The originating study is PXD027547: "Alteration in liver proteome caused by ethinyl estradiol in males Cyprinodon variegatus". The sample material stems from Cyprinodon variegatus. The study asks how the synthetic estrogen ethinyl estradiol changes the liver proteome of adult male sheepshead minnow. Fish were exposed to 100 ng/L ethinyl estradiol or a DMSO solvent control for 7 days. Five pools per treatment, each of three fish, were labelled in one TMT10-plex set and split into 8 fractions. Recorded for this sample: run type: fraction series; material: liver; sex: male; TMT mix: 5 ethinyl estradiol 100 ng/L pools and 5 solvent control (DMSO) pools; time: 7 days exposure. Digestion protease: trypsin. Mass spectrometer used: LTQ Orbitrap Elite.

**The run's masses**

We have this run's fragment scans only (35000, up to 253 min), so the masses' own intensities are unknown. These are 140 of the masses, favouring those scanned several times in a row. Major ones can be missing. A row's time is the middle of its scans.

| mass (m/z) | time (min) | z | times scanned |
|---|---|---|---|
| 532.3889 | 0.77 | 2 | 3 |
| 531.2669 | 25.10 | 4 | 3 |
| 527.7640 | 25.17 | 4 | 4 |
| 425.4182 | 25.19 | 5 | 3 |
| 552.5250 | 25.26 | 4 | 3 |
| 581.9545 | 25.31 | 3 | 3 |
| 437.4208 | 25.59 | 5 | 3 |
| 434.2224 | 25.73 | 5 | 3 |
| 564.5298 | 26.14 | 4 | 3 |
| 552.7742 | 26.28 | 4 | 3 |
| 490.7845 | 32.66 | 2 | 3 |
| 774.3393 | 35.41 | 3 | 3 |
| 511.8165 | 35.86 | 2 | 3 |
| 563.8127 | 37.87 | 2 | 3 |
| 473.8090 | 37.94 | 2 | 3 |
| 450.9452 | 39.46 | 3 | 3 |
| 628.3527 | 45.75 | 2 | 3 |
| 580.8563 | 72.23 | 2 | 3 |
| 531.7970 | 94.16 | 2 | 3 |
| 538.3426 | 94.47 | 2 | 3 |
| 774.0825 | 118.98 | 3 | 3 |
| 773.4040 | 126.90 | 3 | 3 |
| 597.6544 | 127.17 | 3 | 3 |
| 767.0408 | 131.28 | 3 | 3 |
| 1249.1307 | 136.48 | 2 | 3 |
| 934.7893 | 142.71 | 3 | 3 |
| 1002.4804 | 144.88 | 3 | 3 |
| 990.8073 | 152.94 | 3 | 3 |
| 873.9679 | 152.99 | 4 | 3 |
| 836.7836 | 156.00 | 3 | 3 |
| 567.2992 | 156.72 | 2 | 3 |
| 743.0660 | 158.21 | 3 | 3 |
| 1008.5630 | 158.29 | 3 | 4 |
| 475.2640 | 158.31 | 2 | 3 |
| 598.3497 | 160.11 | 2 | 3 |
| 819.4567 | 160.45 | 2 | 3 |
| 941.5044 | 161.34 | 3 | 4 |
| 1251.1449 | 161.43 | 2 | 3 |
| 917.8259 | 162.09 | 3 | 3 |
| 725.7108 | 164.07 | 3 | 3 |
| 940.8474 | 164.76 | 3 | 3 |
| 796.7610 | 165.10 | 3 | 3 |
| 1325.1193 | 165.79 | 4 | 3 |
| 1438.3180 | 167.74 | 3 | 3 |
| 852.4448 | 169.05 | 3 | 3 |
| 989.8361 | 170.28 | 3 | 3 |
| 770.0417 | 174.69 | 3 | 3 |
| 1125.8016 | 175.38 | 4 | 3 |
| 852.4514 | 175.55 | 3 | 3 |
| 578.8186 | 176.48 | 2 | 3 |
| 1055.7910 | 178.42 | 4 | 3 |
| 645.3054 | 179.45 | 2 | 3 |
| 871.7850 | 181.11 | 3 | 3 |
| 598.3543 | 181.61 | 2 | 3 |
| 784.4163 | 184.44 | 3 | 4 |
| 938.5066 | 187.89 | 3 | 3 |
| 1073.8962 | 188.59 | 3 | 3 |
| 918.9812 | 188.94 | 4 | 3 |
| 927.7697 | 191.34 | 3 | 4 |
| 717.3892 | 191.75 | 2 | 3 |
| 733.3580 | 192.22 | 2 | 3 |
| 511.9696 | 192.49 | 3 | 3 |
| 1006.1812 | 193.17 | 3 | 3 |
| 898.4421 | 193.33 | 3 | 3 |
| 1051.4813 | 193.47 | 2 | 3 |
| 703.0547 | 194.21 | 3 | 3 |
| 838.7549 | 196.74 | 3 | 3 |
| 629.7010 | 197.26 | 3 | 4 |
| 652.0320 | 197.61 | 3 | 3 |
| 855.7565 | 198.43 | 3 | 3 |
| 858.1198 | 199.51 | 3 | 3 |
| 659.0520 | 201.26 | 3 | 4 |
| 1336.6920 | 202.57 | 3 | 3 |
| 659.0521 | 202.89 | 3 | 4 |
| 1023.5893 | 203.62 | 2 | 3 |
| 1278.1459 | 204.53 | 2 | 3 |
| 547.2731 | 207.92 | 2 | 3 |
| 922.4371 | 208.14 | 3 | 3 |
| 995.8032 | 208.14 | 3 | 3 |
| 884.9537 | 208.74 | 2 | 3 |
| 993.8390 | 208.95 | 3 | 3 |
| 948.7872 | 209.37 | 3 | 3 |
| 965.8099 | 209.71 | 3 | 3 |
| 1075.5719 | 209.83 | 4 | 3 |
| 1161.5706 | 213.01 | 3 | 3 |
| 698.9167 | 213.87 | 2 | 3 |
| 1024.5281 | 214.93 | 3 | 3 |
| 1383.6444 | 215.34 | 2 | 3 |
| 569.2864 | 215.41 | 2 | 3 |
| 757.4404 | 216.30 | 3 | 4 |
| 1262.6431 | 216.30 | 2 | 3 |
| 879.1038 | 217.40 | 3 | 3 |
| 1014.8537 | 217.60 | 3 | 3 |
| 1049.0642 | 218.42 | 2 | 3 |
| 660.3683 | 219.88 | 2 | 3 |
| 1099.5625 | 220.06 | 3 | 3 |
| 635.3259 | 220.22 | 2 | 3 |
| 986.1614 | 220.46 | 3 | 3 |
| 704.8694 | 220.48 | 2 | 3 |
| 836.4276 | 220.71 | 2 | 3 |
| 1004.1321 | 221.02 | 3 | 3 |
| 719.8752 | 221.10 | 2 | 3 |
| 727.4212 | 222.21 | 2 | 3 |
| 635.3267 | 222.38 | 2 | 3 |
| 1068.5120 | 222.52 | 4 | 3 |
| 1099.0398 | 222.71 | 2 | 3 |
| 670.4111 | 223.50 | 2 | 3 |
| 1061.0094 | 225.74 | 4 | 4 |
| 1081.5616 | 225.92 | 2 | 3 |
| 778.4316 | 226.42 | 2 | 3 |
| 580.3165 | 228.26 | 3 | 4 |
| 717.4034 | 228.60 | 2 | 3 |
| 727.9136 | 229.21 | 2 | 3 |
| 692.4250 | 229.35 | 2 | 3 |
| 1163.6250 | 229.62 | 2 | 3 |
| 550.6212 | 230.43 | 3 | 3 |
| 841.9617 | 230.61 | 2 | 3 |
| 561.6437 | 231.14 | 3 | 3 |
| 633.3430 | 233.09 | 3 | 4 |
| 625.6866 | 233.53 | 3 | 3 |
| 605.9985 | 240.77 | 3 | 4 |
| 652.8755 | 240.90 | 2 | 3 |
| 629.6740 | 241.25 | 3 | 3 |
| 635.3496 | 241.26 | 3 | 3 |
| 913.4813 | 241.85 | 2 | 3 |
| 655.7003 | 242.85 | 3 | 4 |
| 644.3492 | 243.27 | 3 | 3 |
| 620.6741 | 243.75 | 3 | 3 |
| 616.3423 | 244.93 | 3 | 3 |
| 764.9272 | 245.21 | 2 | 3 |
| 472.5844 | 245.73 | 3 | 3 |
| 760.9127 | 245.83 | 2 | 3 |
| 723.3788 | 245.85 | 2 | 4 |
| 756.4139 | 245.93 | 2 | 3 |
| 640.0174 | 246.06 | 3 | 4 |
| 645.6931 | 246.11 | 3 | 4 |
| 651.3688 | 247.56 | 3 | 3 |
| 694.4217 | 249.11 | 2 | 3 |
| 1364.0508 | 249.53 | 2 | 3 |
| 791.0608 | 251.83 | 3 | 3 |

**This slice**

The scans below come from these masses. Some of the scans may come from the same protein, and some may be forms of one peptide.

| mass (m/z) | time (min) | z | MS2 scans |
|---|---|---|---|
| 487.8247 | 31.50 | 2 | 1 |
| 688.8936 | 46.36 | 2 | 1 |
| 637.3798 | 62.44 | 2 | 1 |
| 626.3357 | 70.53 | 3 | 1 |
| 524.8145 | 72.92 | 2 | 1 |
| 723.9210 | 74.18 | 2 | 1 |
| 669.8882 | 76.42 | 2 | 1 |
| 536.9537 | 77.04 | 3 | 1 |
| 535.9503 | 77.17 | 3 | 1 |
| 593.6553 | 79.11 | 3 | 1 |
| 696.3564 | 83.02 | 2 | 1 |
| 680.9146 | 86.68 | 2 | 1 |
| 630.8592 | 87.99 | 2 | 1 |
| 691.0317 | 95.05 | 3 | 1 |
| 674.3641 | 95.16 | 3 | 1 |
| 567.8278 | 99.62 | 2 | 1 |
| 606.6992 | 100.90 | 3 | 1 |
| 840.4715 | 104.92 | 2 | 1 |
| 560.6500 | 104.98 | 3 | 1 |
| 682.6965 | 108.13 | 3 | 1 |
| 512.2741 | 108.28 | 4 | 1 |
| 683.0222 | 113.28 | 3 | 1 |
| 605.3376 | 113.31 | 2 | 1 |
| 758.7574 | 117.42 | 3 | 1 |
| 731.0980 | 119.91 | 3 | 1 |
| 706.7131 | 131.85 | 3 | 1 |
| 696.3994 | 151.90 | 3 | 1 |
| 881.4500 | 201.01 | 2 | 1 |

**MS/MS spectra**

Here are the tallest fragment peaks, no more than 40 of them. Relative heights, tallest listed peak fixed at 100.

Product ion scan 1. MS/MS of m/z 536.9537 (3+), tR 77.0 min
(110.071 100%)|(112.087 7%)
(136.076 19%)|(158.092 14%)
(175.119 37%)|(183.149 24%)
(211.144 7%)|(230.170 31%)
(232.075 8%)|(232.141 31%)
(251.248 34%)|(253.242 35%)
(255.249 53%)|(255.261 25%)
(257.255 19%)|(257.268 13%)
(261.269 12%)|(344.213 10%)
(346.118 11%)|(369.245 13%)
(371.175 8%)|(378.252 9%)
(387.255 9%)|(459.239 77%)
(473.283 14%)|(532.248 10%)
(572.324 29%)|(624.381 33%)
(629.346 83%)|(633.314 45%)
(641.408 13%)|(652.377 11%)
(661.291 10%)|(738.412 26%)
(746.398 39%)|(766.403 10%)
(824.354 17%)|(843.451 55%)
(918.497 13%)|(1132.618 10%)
Peptide call: [TMT6plex]-RPWIYEGQDGR at M+3 (99%)
Protein: Carboxypeptidase (A0A3Q2FT04)
Explained peaks:
imm(R-17)	112.09
imm(Y)	136.08
y_1-17	158.09
y_1	175.12
intact tag	230.17
y_2	232.14
b_5^2+	473.28
y_5	532.25
a_3	641.41
b_3-17	652.38
y_6	661.29
y_7	824.35

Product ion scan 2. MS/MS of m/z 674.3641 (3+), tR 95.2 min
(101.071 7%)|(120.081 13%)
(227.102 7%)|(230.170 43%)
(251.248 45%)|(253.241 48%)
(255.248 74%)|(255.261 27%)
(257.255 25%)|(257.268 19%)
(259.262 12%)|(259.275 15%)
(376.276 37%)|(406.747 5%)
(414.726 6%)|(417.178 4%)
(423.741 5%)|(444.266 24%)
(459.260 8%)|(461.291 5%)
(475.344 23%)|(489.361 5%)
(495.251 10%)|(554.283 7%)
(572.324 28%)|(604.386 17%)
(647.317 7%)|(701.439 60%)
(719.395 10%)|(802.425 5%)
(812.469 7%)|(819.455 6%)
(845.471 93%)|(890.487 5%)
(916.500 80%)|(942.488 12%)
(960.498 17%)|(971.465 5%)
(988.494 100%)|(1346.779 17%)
Peptide call: unidentified

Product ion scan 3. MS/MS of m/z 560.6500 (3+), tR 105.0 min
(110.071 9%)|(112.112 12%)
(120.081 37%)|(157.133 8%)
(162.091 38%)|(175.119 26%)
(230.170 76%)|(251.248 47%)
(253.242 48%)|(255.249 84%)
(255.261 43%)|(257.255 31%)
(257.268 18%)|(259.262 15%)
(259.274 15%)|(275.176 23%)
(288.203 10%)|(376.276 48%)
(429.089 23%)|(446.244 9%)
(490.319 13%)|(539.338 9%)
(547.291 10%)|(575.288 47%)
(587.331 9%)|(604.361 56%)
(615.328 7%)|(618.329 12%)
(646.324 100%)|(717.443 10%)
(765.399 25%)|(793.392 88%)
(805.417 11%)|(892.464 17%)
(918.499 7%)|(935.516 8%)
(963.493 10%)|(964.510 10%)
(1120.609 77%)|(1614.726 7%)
Peptide call: [TMT6plex]-SEEAFVAINNK[TMT6plex] (99%)
Protein: Lysine--tRNA ligase (A0A3Q2DCB8)
Explained peaks:
imm(F)	120.08
intact tag	230.17
y_1	376.28
b_2	446.24
y_2	490.32
a_3	547.29
b_3	575.29
y_3-17	587.33
y_3	604.36
a_4	618.33
b_4	646.32
y_4	717.44
a_5	765.40
b_5	793.39
b_6	892.46
b_7	963.49

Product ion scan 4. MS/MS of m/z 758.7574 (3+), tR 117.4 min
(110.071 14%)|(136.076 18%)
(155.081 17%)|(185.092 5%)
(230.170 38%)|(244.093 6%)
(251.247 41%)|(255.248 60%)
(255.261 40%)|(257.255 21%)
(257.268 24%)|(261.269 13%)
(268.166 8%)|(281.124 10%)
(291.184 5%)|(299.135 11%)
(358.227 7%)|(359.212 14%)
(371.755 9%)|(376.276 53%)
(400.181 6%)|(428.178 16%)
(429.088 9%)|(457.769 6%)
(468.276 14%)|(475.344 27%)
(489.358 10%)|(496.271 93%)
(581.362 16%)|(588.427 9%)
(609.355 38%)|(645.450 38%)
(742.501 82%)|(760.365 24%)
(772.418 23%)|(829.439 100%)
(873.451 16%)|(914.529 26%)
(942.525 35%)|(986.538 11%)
Peptide call: [TMT6plex]-EHIYGLPSNEYPGLVK[TMT6plex] (99%)
Protein: Peroxisomal sarcosine oxidase (A0A3Q2CPC8)
Explained peaks:
imm(H)	110.07
imm(Y)	136.08
int(PG)	155.08
int(PS)	185.09
intact tag	230.17
int(NE)	244.09
int(GLP)	268.17
int(PSN-18)	281.12
int(PSN)	299.14
b_1	359.21
y_5^2+	371.76
y_1	376.28
int(PSNE)	428.18
a_2	468.28
y_2	475.34
b_2	496.27
a_3	581.36
y_3	588.43
b_3	609.36
y_4	645.45
y_5	742.50
b_4	772.42
b_5	829.44
a_6	914.53
b_6	942.53

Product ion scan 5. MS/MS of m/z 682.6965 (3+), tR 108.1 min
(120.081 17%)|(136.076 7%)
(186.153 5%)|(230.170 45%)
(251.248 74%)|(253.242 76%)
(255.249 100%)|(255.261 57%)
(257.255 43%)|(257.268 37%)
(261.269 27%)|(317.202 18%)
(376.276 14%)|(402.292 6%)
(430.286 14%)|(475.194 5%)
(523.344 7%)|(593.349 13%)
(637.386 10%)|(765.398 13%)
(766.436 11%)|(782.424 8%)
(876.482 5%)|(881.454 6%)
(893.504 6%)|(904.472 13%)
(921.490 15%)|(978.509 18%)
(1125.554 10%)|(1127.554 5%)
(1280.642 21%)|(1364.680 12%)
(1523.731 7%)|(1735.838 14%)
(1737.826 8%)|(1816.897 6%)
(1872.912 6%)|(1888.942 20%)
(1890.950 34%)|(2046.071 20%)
Peptide call: [TMT6plex]-SIYGDRFPDENFK[TMT6plex] (99%)
Protein: Peptidyl-prolyl cis-trans isomerase (A0A3Q2C785)
Explained peaks:
imm(F)	120.08
imm(Y)	136.08
intact tag	230.17
b_1	317.20
y_1	376.28
a_2	402.29
b_2	430.29
y_2	523.34
b_3	593.35
y_3	637.39
b_5	765.40
y_4	766.44
y_5	881.45
a_6	893.50
b_6-17	904.47
b_6	921.49
y_6	978.51
b_9	1280.64
b_11	1523.73
precursor	2046.07

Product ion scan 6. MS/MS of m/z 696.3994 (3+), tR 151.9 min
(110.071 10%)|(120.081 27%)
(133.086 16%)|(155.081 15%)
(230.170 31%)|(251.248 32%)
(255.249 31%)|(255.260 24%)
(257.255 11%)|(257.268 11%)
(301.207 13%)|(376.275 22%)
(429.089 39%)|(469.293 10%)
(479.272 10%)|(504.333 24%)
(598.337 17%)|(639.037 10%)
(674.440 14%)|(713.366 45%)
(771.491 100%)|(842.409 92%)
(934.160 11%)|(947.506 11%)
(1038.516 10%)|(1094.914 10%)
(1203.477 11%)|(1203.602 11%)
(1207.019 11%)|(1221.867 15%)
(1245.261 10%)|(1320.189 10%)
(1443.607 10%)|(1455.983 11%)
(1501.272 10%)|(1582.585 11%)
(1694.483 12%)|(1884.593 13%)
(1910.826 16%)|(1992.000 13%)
Peptide call: [TMT6plex]-APAEDEITFLPGLQK[TMT6plex] (99%)
Protein: Carboxypeptidase (A0A3Q2FT04)
Explained peaks:
imm(F)	120.08
int(PG)	155.08
intact tag	230.17
b_1	301.21
y_1	376.28
b_3	469.29
y_2	504.33
b_4	598.34
y_4	674.44
b_5	713.37
y_5	771.49
b_6	842.41
b_9	1203.60

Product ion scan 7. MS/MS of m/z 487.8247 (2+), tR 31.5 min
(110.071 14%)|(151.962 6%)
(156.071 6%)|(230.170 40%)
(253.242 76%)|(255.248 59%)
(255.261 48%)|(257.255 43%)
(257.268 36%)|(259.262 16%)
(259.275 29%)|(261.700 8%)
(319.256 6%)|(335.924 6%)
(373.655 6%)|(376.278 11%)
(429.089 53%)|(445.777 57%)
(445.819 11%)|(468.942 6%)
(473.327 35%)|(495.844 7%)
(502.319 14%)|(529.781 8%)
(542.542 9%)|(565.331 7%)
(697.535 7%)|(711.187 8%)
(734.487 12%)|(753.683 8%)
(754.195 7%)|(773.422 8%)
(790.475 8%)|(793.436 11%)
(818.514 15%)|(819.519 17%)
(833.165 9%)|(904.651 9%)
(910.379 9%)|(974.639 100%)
Peptide call: unidentified

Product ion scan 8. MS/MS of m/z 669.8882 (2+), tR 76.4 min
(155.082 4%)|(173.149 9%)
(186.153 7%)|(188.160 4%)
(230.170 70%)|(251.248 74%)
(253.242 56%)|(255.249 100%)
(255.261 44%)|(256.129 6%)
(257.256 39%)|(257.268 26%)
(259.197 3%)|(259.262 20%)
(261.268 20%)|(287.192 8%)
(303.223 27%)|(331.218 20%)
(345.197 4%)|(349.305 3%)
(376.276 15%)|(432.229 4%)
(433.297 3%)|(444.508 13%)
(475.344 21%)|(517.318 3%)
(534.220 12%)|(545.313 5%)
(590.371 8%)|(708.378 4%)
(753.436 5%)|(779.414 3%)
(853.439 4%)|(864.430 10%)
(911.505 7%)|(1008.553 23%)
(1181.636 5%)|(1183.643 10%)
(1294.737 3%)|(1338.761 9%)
Peptide call: [TMT6plex]-TPGTYDVK[TMT6plex] (99%)
Protein: Peroxisomal sarcosine oxidase (A0A3Q2CPC8)
Explained peaks:
intact tag	230.17
a_1	303.22
b_1	331.22
y_1	376.28
y_2	475.34
y_3	590.37
y_4	753.44
b_6	864.43
y_6	911.51
y_7	1008.55
precursor	1338.76

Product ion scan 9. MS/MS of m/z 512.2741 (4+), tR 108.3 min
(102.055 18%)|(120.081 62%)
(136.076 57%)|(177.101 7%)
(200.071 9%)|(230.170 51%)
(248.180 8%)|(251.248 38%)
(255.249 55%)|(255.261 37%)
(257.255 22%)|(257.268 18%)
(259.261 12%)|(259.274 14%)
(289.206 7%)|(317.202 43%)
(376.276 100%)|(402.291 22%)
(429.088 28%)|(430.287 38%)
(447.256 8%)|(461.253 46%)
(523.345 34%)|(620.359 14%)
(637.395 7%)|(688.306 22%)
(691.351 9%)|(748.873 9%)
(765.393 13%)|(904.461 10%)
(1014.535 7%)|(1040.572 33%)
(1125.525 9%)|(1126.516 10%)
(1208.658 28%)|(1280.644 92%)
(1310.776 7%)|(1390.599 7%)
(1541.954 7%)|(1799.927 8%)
The same neutral mass as scan 5, at another charge and at about the same time. The peaks in common include scan 5's b_1, b_2, b_5, b_9, y_1 and y_2.
Peptide call: [TMT6plex]-SIYGDRFPDENFK[TMT6plex] (99%)
Protein: Peptidyl-prolyl cis-trans isomerase (A0A3Q2C785)
Explained peaks:
imm(E)	102.06
imm(F)	120.08
imm(Y)	136.08
intact tag	230.17
a_1	289.21
b_1	317.20
y_1	376.28
a_2	402.29
b_2	430.29
b_6^2+	461.25
y_2	523.35
y_3-17	620.36
b_5	765.39
b_9	1280.64

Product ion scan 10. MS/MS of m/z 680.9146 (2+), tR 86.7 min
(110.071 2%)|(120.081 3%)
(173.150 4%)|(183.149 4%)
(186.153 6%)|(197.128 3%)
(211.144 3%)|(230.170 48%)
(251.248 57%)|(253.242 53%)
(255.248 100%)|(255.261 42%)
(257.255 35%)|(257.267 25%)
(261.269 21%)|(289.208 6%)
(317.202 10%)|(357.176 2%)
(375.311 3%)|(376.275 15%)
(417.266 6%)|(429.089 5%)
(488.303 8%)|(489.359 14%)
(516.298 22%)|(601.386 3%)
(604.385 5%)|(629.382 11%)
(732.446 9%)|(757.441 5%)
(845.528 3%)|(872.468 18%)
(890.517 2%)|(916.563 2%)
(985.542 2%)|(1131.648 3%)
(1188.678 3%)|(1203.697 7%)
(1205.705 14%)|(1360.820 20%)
Peptide call: [TMT6plex]-SQAIQDLK[TMT6plex] (99%)
Protein: Lysine--tRNA ligase (A0A3Q2DCB8)
Explained peaks:
intact tag	230.17
a_1	289.21
b_1	317.20
int(IQD)	357.18
y_1	376.28
a_2	417.27
a_3	488.30
y_2	489.36
b_3	516.30
a_4	601.39
y_3	604.39
b_4	629.38
y_4	732.45
b_5	757.44
y_5	845.53
b_6	872.47
y_6	916.56
b_7	985.54
precursor	1360.82

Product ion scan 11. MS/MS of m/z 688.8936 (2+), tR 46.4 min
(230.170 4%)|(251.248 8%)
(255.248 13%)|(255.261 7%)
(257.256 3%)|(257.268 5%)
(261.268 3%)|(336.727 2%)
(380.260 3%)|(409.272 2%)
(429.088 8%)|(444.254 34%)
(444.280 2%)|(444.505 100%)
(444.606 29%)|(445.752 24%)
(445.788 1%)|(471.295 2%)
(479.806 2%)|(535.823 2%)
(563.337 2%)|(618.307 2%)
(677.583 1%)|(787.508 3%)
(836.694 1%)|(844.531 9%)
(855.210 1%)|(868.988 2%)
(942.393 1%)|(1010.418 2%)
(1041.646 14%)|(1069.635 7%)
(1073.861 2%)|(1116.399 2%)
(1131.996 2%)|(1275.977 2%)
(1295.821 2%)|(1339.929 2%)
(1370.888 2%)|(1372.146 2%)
Peptide call: [TMT6plex]-K[TMT6plex]AEGPQTST (90%)
Protein: Lysine--tRNA ligase (A0A3Q2DCB8)
Explained peaks:
intact tag	230.17
b_5^2+	471.30
b_3	787.51
b_4	844.53
a_6	1041.65
b_6	1069.64

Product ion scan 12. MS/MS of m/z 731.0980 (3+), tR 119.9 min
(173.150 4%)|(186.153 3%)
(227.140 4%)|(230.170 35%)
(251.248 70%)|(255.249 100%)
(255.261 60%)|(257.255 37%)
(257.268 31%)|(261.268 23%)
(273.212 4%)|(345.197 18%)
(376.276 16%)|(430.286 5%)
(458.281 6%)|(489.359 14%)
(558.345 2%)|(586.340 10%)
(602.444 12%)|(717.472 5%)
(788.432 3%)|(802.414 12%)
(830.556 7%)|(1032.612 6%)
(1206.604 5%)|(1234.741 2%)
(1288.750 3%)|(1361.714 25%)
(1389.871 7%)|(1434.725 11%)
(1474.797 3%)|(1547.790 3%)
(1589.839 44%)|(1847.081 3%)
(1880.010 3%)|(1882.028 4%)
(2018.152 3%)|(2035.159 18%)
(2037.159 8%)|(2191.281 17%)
Peptide call: [TMT6plex]-DLQTDK[TMT6plex]SDIDILK[TMT6plex] (99%)
Protein: Peroxisomal sarcosine oxidase (A0A3Q2CPC8)
Explained peaks:
intact tag	230.17
b_1	345.20
y_1	376.28
a_2	430.29
b_2	458.28
y_2	489.36
a_3	558.35
b_3	586.34
y_3	602.44
y_4	717.47
b_5	802.41
y_5	830.56
y_7	1032.61
y_8	1389.87
b_10	1589.84
y_12	1847.08
precursor	2191.28

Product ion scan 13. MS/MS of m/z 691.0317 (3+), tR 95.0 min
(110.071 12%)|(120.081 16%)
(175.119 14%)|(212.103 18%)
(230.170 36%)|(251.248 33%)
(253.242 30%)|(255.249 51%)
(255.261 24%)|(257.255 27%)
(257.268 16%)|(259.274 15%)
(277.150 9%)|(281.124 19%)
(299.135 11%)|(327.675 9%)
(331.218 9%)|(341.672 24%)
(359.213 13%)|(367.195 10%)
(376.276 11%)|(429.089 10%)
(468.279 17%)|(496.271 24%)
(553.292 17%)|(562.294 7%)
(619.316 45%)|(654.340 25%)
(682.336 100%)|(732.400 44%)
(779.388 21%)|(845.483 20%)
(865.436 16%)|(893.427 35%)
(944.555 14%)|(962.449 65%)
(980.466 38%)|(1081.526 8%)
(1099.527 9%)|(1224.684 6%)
Peptide call: [TMT6plex]-EHGEPNSFVILGTTANR (99%)
Protein: GDP-mannose pyrophosphorylase Aa (A0A3Q2FJ86)
Explained peaks:
imm(H)	110.07
imm(F)	120.08
y_1	175.12
int(PN)	212.10
intact tag	230.17
b_3^2+	277.15
int(PNS-18)	281.12
int(PNS)	299.14
a_1	331.22
b_4^2+	341.67
b_1	359.21
a_2	468.28
b_2	496.27
b_3	553.29
y_5	562.29
y_6	619.32
a_4	654.34
b_4	682.34
y_7	732.40
b_5	779.39
y_8	845.48
a_6	865.44
b_6	893.43
y_9	944.56
b_7-18	962.45
b_7	980.47

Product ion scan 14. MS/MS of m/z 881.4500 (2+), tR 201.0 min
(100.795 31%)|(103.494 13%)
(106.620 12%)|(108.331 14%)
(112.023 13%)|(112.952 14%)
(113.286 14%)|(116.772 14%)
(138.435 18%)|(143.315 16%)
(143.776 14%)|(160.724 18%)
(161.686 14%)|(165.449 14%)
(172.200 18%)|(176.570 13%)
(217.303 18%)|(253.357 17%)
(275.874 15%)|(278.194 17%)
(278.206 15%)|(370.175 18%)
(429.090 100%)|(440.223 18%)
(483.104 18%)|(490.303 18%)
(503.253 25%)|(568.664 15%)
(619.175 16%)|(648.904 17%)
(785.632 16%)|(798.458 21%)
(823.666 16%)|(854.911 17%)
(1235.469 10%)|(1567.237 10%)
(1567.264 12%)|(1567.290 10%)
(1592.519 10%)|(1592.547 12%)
Peptide call: unidentified

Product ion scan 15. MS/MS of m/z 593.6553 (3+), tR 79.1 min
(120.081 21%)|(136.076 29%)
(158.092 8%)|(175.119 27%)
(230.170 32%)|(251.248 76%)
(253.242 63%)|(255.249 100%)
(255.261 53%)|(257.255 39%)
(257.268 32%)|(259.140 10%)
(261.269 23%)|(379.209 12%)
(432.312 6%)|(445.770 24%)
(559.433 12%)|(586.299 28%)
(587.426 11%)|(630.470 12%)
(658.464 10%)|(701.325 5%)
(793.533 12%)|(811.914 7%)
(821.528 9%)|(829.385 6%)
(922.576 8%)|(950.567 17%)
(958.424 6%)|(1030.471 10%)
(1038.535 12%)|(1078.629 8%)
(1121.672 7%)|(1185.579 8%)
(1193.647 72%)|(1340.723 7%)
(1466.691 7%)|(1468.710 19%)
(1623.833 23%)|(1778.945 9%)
Peptide call: [TMT6plex]-K[TMT6plex]AYEQDFYTR (99%)
Protein: Peroxisomal sarcosine oxidase (A0A3Q2CPC8)
Explained peaks:
imm(F)	120.08
imm(Y)	136.08
y_1-17	158.09
y_1	175.12
intact tag	230.17
y_2-17	259.14
a_1	559.43
y_4	586.30
b_1	587.43
a_2	630.47
b_2	658.46
y_5	701.33
a_3	793.53
b_3	821.53
y_6	829.39
a_4	922.58
b_4	950.57
y_7	958.42
b_5	1078.63
b_6	1193.65
b_7	1340.72
precursor	1778.95

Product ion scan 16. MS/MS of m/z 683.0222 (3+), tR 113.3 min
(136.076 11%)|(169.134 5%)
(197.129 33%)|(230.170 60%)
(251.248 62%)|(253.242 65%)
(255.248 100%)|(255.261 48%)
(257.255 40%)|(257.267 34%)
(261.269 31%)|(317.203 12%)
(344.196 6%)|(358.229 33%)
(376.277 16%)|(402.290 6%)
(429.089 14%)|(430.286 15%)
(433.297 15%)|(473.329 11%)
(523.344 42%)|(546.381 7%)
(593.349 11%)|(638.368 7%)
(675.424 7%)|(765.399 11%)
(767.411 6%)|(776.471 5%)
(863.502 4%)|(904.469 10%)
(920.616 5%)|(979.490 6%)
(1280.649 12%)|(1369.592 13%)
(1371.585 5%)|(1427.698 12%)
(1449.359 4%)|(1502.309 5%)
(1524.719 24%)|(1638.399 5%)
Relative to scan 5, this peptide measures about 0.98 Da heavier. Recurring here: scan 5's b_1, b_2, b_3, b_5, b_9, y_1 and y_2. Shifted by that mass: that scan's b_11 to 1524.72, y_3 to 638.37, y_4 to 767.41, y_6 to 979.49.
Peptide call: [TMT6plex]-SIYGDRFPDEN[Deamidated]FK[TMT6plex] (99%)
Protein: Peptidyl-prolyl cis-trans isomerase (A0A3Q2C785)
Explained peaks:
imm(Y)	136.08
intact tag	230.17
b_1	317.20
y_1	376.28
a_2	402.29
b_2	430.29
y_2	523.34
b_3	593.35
y_3	638.37
b_5	765.40
y_4	767.41
b_6-17	904.47
y_6	979.49
b_9	1280.65
b_11	1524.72

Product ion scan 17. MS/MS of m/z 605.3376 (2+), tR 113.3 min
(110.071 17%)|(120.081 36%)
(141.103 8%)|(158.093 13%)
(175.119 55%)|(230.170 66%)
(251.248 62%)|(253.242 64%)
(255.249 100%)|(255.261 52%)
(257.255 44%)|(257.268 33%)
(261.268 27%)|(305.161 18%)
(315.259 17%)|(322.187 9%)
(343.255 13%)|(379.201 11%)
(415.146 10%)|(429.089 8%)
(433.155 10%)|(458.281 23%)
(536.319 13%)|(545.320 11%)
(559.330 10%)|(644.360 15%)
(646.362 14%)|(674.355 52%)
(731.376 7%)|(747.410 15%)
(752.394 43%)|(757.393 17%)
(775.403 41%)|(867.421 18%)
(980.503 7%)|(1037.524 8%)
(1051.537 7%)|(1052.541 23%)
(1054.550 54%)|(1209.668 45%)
Peptide call: [TMT6plex]-IDSETLFR (99%)
Protein: GDP-mannose pyrophosphorylase Aa (A0A3Q2FJ86)
Explained peaks:
imm(F)	120.08
y_1-17	158.09
y_1	175.12
intact tag	230.17
y_2-17	305.16
a_1	315.26
y_2	322.19
b_1	343.26
int(DSET)	433.16
b_2	458.28
y_4	536.32
a_4	646.36
b_4	674.36
a_5	747.41
y_6	752.39
b_5-18	757.39
b_5	775.40
y_7	867.42
precursor	1209.67

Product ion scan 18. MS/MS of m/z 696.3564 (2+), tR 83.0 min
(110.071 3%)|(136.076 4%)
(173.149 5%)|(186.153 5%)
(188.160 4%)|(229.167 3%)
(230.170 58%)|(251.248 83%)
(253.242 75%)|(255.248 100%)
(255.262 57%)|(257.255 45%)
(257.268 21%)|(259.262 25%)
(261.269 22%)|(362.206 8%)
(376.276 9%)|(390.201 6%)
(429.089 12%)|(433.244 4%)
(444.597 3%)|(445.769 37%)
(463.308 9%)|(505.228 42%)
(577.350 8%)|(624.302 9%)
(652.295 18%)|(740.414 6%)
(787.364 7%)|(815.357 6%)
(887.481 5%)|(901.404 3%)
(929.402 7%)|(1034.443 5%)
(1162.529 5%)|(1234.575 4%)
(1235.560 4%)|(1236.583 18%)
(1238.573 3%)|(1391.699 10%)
Peptide call: [TMT6plex]-C[Carbamidomethyl]DFYNSK[TMT6plex] (99%)
Protein: Carboxypeptidase (A0A3Q2FT04)
Explained peaks:
imm(Y)	136.08
intact tag	230.17
a_1	362.21
y_1	376.28
b_1	390.20
y_2	463.31
b_2	505.23
y_3	577.35
a_3	624.30
b_3	652.30
y_4	740.41
a_4	787.36
b_4	815.36
y_5	887.48
a_5	901.40
b_5	929.40
precursor	1391.70

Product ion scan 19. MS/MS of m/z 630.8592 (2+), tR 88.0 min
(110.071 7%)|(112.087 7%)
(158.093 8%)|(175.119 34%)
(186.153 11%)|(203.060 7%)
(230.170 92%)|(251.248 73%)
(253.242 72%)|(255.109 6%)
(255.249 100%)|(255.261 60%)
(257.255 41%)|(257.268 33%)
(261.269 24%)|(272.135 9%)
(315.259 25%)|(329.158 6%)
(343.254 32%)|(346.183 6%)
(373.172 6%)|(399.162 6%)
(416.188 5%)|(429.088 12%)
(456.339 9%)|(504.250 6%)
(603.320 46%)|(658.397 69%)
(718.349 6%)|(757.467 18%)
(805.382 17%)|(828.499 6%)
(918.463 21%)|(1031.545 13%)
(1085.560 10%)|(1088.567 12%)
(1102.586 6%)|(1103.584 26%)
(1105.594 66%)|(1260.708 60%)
Peptide call: [TMT6plex]-LISDVASGNR (99%)
Protein: Alpha-mannosidase (A0A3Q2G7D0)
Explained peaks:
imm(R-17)	112.09
y_1-17	158.09
y_1	175.12
intact tag	230.17
y_2-17	272.14
a_1	315.26
y_3-17	329.16
b_1	343.25
y_3	346.18
int(SDVA)	373.17
y_4-17	416.19
b_2	456.34
y_5	504.25
y_6	603.32
b_4	658.40
y_7	718.35
b_5	757.47
y_8	805.38
b_6	828.50
y_9	918.46
precursor	1260.71

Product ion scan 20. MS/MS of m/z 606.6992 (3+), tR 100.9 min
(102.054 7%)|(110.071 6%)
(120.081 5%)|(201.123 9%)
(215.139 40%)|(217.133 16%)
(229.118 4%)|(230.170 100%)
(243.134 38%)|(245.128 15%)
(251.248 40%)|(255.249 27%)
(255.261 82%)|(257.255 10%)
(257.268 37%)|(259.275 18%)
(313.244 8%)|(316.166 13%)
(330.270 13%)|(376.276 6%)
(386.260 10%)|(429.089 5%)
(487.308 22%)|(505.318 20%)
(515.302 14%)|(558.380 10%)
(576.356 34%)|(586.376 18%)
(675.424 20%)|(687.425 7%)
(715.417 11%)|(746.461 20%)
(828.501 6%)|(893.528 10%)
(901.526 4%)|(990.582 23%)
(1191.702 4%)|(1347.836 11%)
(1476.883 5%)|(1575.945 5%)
Peptide call: IEVEK[TMT6plex]PFAVAK[TMT6plex]E (99%)
Protein: Peptidyl-prolyl cis-trans isomerase (A0A3Q2C785)
Explained peaks:
imm(E)	102.05
imm(F)	120.08
a_2	215.14
intact tag	230.17
b_2	243.13
int(PFA)	316.17
y_2-18	487.31
y_2	505.32
y_3	576.36
int(VEK[TMT6plex])	586.38
y_4	675.42
int(EVEK[TMT6plex])	715.42
y_5	746.46
b_5	828.50
y_6	893.53
y_7	990.58
y_8	1347.84
y_9	1476.88
y_10	1575.95

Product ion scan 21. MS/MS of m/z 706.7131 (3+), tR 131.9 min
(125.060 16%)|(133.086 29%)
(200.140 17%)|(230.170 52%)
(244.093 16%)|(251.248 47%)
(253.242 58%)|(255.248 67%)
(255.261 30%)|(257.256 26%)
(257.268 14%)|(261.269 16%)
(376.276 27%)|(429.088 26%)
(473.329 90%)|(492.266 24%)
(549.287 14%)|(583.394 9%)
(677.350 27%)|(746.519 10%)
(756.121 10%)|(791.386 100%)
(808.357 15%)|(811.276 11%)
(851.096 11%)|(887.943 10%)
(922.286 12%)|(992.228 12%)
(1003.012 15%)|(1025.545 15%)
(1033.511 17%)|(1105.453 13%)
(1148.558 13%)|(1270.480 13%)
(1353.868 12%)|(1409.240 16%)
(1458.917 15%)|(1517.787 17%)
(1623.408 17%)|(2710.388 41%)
Peptide call: [TMT6plex]-FDGQNLENLANEAPK[TMT6plex] (99%)
Protein: Spermidine/spermine N1-acetyltransferase family member 2b (A0A3Q2D3M2)
Explained peaks:
intact tag	230.17
y_1	376.28
y_2	473.33
b_2	492.27
b_3	549.29
b_4	677.35
b_5	791.39
b_7	1033.51

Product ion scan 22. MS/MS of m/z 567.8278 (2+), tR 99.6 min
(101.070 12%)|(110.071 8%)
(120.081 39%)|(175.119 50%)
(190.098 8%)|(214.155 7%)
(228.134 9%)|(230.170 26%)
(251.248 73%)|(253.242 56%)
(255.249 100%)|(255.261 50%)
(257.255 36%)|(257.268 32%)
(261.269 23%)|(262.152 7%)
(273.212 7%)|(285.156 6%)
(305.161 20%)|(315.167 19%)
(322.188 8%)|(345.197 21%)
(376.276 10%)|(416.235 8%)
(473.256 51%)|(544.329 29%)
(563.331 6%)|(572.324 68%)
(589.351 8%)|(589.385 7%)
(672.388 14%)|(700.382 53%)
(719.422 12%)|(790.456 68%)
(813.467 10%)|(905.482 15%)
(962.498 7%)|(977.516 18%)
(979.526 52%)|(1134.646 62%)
Peptide call: [TMT6plex]-DAGVQLFR (99%)
Protein: Peroxisomal sarcosine oxidase (A0A3Q2CPC8)
Explained peaks:
imm(Q)	101.07
imm(F)	120.08
y_1	175.12
int(AGV)	228.13
intact tag	230.17
int(GVQ)	285.16
y_2-17	305.16
y_2	322.19
b_1	345.20
b_2	416.24
b_3	473.26
a_4	544.33
y_4	563.33
b_4	572.32
a_5	672.39
b_5	700.38
y_6	719.42
y_7	790.46
b_6	813.47
precursor	1134.65

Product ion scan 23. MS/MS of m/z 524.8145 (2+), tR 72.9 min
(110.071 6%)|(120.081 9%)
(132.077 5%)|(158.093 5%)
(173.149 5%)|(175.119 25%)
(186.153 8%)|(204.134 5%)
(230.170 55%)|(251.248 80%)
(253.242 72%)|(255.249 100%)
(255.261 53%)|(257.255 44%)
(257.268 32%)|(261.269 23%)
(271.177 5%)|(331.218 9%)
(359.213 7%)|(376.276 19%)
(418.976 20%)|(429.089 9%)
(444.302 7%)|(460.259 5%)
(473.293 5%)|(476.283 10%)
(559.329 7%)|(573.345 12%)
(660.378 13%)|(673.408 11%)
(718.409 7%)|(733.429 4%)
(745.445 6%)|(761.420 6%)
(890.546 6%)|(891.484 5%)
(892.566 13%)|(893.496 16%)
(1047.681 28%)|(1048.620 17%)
Peptide call: [TMT6plex]-TLESTLR (85%); else something unlisted (15%)
Protein: Alpha-mannosidase (A0A3Q2G7D0)
Explained peaks:
y_1-17	158.09
y_1	175.12
intact tag	230.17
y_2-17	271.18
b_1	331.22
b_2	444.30
y_4	476.28
b_3	573.35
b_4	660.38
y_6	718.41
a_5	733.43
b_5	761.42
precursor	1048.62

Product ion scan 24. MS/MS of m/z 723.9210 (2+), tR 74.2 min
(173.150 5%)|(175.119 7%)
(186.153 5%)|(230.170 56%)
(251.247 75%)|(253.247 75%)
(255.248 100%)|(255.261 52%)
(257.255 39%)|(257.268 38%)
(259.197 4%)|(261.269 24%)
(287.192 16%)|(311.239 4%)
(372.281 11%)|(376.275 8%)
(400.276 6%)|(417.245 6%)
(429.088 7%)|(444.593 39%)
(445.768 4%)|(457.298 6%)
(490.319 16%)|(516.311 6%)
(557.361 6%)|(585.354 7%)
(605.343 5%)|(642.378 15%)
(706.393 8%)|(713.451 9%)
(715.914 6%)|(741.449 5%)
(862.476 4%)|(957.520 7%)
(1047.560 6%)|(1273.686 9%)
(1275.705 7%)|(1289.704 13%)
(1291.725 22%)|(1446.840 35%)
Peptide call: [TMT6plex]-GLGQGVTDNK[TMT6plex] (99%)
Protein: Alpha-mannosidase (A0A3Q2G7D0)
Explained peaks:
intact tag	230.17
a_1	259.20
b_1	287.19
a_2	372.28
y_1	376.28
b_2	400.28
b_3	457.30
y_2	490.32
a_4	557.36
b_4	585.35
y_3	605.34
b_5	642.38
y_4	706.39
a_6	713.45
b_6	741.45
y_6	862.48
b_8	957.52
y_8	1047.56
precursor	1446.84

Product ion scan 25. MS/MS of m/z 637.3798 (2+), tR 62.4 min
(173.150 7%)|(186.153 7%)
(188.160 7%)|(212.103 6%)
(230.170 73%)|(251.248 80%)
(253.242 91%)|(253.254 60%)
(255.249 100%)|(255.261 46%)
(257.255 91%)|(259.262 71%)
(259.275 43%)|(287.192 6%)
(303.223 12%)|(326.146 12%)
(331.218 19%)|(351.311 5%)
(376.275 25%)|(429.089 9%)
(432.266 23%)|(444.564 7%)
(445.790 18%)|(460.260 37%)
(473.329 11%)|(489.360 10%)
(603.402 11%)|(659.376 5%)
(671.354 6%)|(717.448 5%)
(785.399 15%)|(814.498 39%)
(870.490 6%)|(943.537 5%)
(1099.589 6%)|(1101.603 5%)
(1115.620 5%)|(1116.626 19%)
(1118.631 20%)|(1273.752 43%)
Peptide call: [TMT6plex]-TEPNNLK[TMT6plex] (99%)
Protein: Large ribosomal subunit protein eL28 (A0A3Q2DKE8)
Explained peaks:
intact tag	230.17
a_1	303.22
b_1	331.22
y_1	376.28
a_2	432.27
b_2	460.26
y_2	489.36
y_3	603.40
b_4	671.35
y_4	717.45
b_5	785.40
y_5	814.50
y_6	943.54
precursor	1273.75

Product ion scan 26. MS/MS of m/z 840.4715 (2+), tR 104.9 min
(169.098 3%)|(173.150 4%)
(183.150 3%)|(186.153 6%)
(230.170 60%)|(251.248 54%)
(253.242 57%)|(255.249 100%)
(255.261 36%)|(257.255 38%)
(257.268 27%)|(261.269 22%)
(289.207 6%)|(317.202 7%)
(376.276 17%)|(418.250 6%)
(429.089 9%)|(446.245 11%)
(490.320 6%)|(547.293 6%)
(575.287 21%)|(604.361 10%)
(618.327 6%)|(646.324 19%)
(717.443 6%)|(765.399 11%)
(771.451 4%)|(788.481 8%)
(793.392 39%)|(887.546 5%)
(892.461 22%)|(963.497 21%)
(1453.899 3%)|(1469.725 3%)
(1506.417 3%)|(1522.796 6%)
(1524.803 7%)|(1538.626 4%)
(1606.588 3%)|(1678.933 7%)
The same neutral mass as scan 3, in a different charge state and at about the same time. The peaks in common include scan 3's b_4, b_5, b_6, b_7, y_1, y_2, y_3 and y_4.
Peptide call: [TMT6plex]-SEEAFVAINNK[TMT6plex] (99%)
Protein: Lysine--tRNA ligase (A0A3Q2DCB8)
Explained peaks:
intact tag	230.17
a_1	289.21
b_1	317.20
y_1	376.28
a_2	418.25
b_2	446.25
y_2	490.32
a_3	547.29
b_3	575.29
y_3	604.36
a_4	618.33
b_4	646.32
y_4	717.44
a_5	765.40
y_5-17	771.45
y_5	788.48
b_5	793.39
y_6	887.55
b_6	892.46
b_7	963.50

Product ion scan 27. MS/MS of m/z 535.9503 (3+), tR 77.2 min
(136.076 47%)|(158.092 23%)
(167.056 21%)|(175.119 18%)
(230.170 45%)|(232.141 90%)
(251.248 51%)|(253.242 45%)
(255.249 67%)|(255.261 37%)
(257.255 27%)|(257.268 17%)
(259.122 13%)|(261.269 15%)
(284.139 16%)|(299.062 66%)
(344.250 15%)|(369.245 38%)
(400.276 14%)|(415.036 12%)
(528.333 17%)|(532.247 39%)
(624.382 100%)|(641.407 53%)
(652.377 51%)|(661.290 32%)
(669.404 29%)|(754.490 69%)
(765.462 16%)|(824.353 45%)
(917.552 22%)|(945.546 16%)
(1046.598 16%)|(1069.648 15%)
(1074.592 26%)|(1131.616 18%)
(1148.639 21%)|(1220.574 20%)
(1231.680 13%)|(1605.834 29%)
Peptide call: [TMT6plex]-RPWIYEGQDGR (99%)
Protein: Carboxypeptidase (A0A3Q2FT04)
Explained peaks:
imm(Y)	136.08
y_1-17	158.09
y_1	175.12
intact tag	230.17
y_2	232.14
y_5	532.25
a_3	641.41
b_3-17	652.38
y_6	661.29
b_3	669.40
b_4-17	765.46
y_7	824.35
a_5	917.55
b_5	945.55
a_6	1046.60
b_6	1074.59
b_7	1131.62
y_10	1220.57
precursor	1605.83

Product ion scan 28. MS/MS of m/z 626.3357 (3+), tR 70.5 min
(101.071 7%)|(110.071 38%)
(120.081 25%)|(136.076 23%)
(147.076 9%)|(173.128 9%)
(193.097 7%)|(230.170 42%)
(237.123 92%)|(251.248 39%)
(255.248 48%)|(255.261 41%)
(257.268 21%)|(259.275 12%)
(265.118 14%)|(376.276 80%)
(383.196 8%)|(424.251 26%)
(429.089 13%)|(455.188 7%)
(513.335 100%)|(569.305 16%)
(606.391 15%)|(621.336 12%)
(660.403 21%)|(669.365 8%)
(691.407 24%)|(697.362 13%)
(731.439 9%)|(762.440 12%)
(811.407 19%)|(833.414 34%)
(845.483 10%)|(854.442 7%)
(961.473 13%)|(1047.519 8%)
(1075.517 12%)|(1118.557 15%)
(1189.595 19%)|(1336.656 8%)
Peptide call: TYSIRPDQNAAFHK[TMT6plex] (99%)
Protein: Nipsnap homolog 3A (C. elegans) (A0A3Q2DSA3)
Explained peaks:
imm(Q)	101.07
imm(H)	110.07
imm(F)	120.08
imm(Y)	136.08
intact tag	230.17
a_2	237.12
b_2	265.12
y_1	376.28
int(PDQN)	455.19
y_2	513.34
b_5	621.34
y_3	660.40
y_4	731.44
b_7	833.41
b_8	961.47
a_9	1047.52
b_9	1075.52

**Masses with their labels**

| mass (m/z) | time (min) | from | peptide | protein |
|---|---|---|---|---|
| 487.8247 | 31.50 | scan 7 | unknown | - |
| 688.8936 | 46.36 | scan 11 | [TMT6plex]-K[TMT6plex]AEGPQTST | Lysine--tRNA ligase (A0A3Q2DCB8) |
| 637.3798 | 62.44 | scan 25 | [TMT6plex]-TEPNNLK[TMT6plex] | Large ribosomal subunit protein eL28 (A0A3Q2DKE8) |
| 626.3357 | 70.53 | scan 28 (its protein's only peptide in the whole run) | TYSIRPDQNAAFHK[TMT6plex] | Nipsnap homolog 3A (C. elegans) (A0A3Q2DSA3) (rests on one peptide) |
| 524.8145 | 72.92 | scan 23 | [TMT6plex]-TLESTLR | Alpha-mannosidase (A0A3Q2G7D0) |
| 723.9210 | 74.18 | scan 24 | [TMT6plex]-GLGQGVTDNK[TMT6plex] | Alpha-mannosidase (A0A3Q2G7D0) |
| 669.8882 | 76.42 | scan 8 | [TMT6plex]-TPGTYDVK[TMT6plex] | Peroxisomal sarcosine oxidase (A0A3Q2CPC8) |
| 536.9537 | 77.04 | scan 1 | [TMT6plex]-RPWIYEGQDGR at M+3 | Carboxypeptidase (A0A3Q2FT04) |
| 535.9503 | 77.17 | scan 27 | [TMT6plex]-RPWIYEGQDGR | Carboxypeptidase (A0A3Q2FT04) |
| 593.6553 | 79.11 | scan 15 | [TMT6plex]-K[TMT6plex]AYEQDFYTR | Peroxisomal sarcosine oxidase (A0A3Q2CPC8) |
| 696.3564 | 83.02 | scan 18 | [TMT6plex]-C[Carbamidomethyl]DFYNSK[TMT6plex] | Carboxypeptidase (A0A3Q2FT04) |
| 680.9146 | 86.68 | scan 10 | [TMT6plex]-SQAIQDLK[TMT6plex] | Lysine--tRNA ligase (A0A3Q2DCB8) |
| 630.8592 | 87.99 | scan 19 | [TMT6plex]-LISDVASGNR | Alpha-mannosidase (A0A3Q2G7D0) |
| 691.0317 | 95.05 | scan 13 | [TMT6plex]-EHGEPNSFVILGTTANR | GDP-mannose pyrophosphorylase Aa (A0A3Q2FJ86) |
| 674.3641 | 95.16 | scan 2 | unknown | - |
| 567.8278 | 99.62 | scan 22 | [TMT6plex]-DAGVQLFR | Peroxisomal sarcosine oxidase (A0A3Q2CPC8) |
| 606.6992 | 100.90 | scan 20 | IEVEK[TMT6plex]PFAVAK[TMT6plex]E | Peptidyl-prolyl cis-trans isomerase (A0A3Q2C785) |
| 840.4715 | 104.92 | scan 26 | [TMT6plex]-SEEAFVAINNK[TMT6plex] | Lysine--tRNA ligase (A0A3Q2DCB8) |
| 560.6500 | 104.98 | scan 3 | [TMT6plex]-SEEAFVAINNK[TMT6plex] | Lysine--tRNA ligase (A0A3Q2DCB8) |
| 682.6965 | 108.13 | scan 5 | [TMT6plex]-SIYGDRFPDENFK[TMT6plex] | Peptidyl-prolyl cis-trans isomerase (A0A3Q2C785) |
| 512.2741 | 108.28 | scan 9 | [TMT6plex]-SIYGDRFPDENFK[TMT6plex] | Peptidyl-prolyl cis-trans isomerase (A0A3Q2C785) |
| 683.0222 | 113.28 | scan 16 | [TMT6plex]-SIYGDRFPDEN[Deamidated]FK[TMT6plex] | Peptidyl-prolyl cis-trans isomerase (A0A3Q2C785) |
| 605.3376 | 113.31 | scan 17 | [TMT6plex]-IDSETLFR | GDP-mannose pyrophosphorylase Aa (A0A3Q2FJ86) |
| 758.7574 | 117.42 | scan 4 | [TMT6plex]-EHIYGLPSNEYPGLVK[TMT6plex] | Peroxisomal sarcosine oxidase (A0A3Q2CPC8) |
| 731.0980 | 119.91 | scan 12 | [TMT6plex]-DLQTDK[TMT6plex]SDIDILK[TMT6plex] | Peroxisomal sarcosine oxidase (A0A3Q2CPC8) |
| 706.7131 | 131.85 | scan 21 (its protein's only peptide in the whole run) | [TMT6plex]-FDGQNLENLANEAPK[TMT6plex] | Spermidine/spermine N1-acetyltransferase family member 2b (A0A3Q2D3M2) (rests on one peptide) |
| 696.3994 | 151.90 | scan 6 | [TMT6plex]-APAEDEITFLPGLQK[TMT6plex] | Carboxypeptidase (A0A3Q2FT04) |
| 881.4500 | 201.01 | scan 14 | unknown | - |

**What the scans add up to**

- Scans 1, 6, 18 and 27: 3 peptides of Carboxypeptidase (A0A3Q2FT04). These scans cover residues 18-32, 227-233 and 405-415 of its 460 residues.
- Scans 3, 10, 11 and 26: 3 peptides of Lysine--tRNA ligase (A0A3Q2DCB8). These scans cover residues 101-108, 185-195 and 600-608 of its 608 residues.
- Scans 4, 8, 12, 15 and 22: 5 peptides of Peroxisomal sarcosine oxidase (A0A3Q2CPC8). These scans cover residues 56-65, 80-87, 232-239, 255-270 and 285-297 of its 388 residues.
- Scans 5, 9, 16 and 20: 2 peptides of Peptidyl-prolyl cis-trans isomerase (A0A3Q2C785). These scans cover residues 117-129 and 205-216 of its 216 residues.
- Scans 13 and 17: 2 peptides of GDP-mannose pyrophosphorylase Aa (A0A3Q2FJ86). These scans cover residues 132-148 and 371-378 of its 422 residues.
- Scans 19, 23 and 24: 3 peptides of Alpha-mannosidase (A0A3Q2G7D0). These scans cover residues 502-508, 872-881 and 955-964 of its 1101 residues.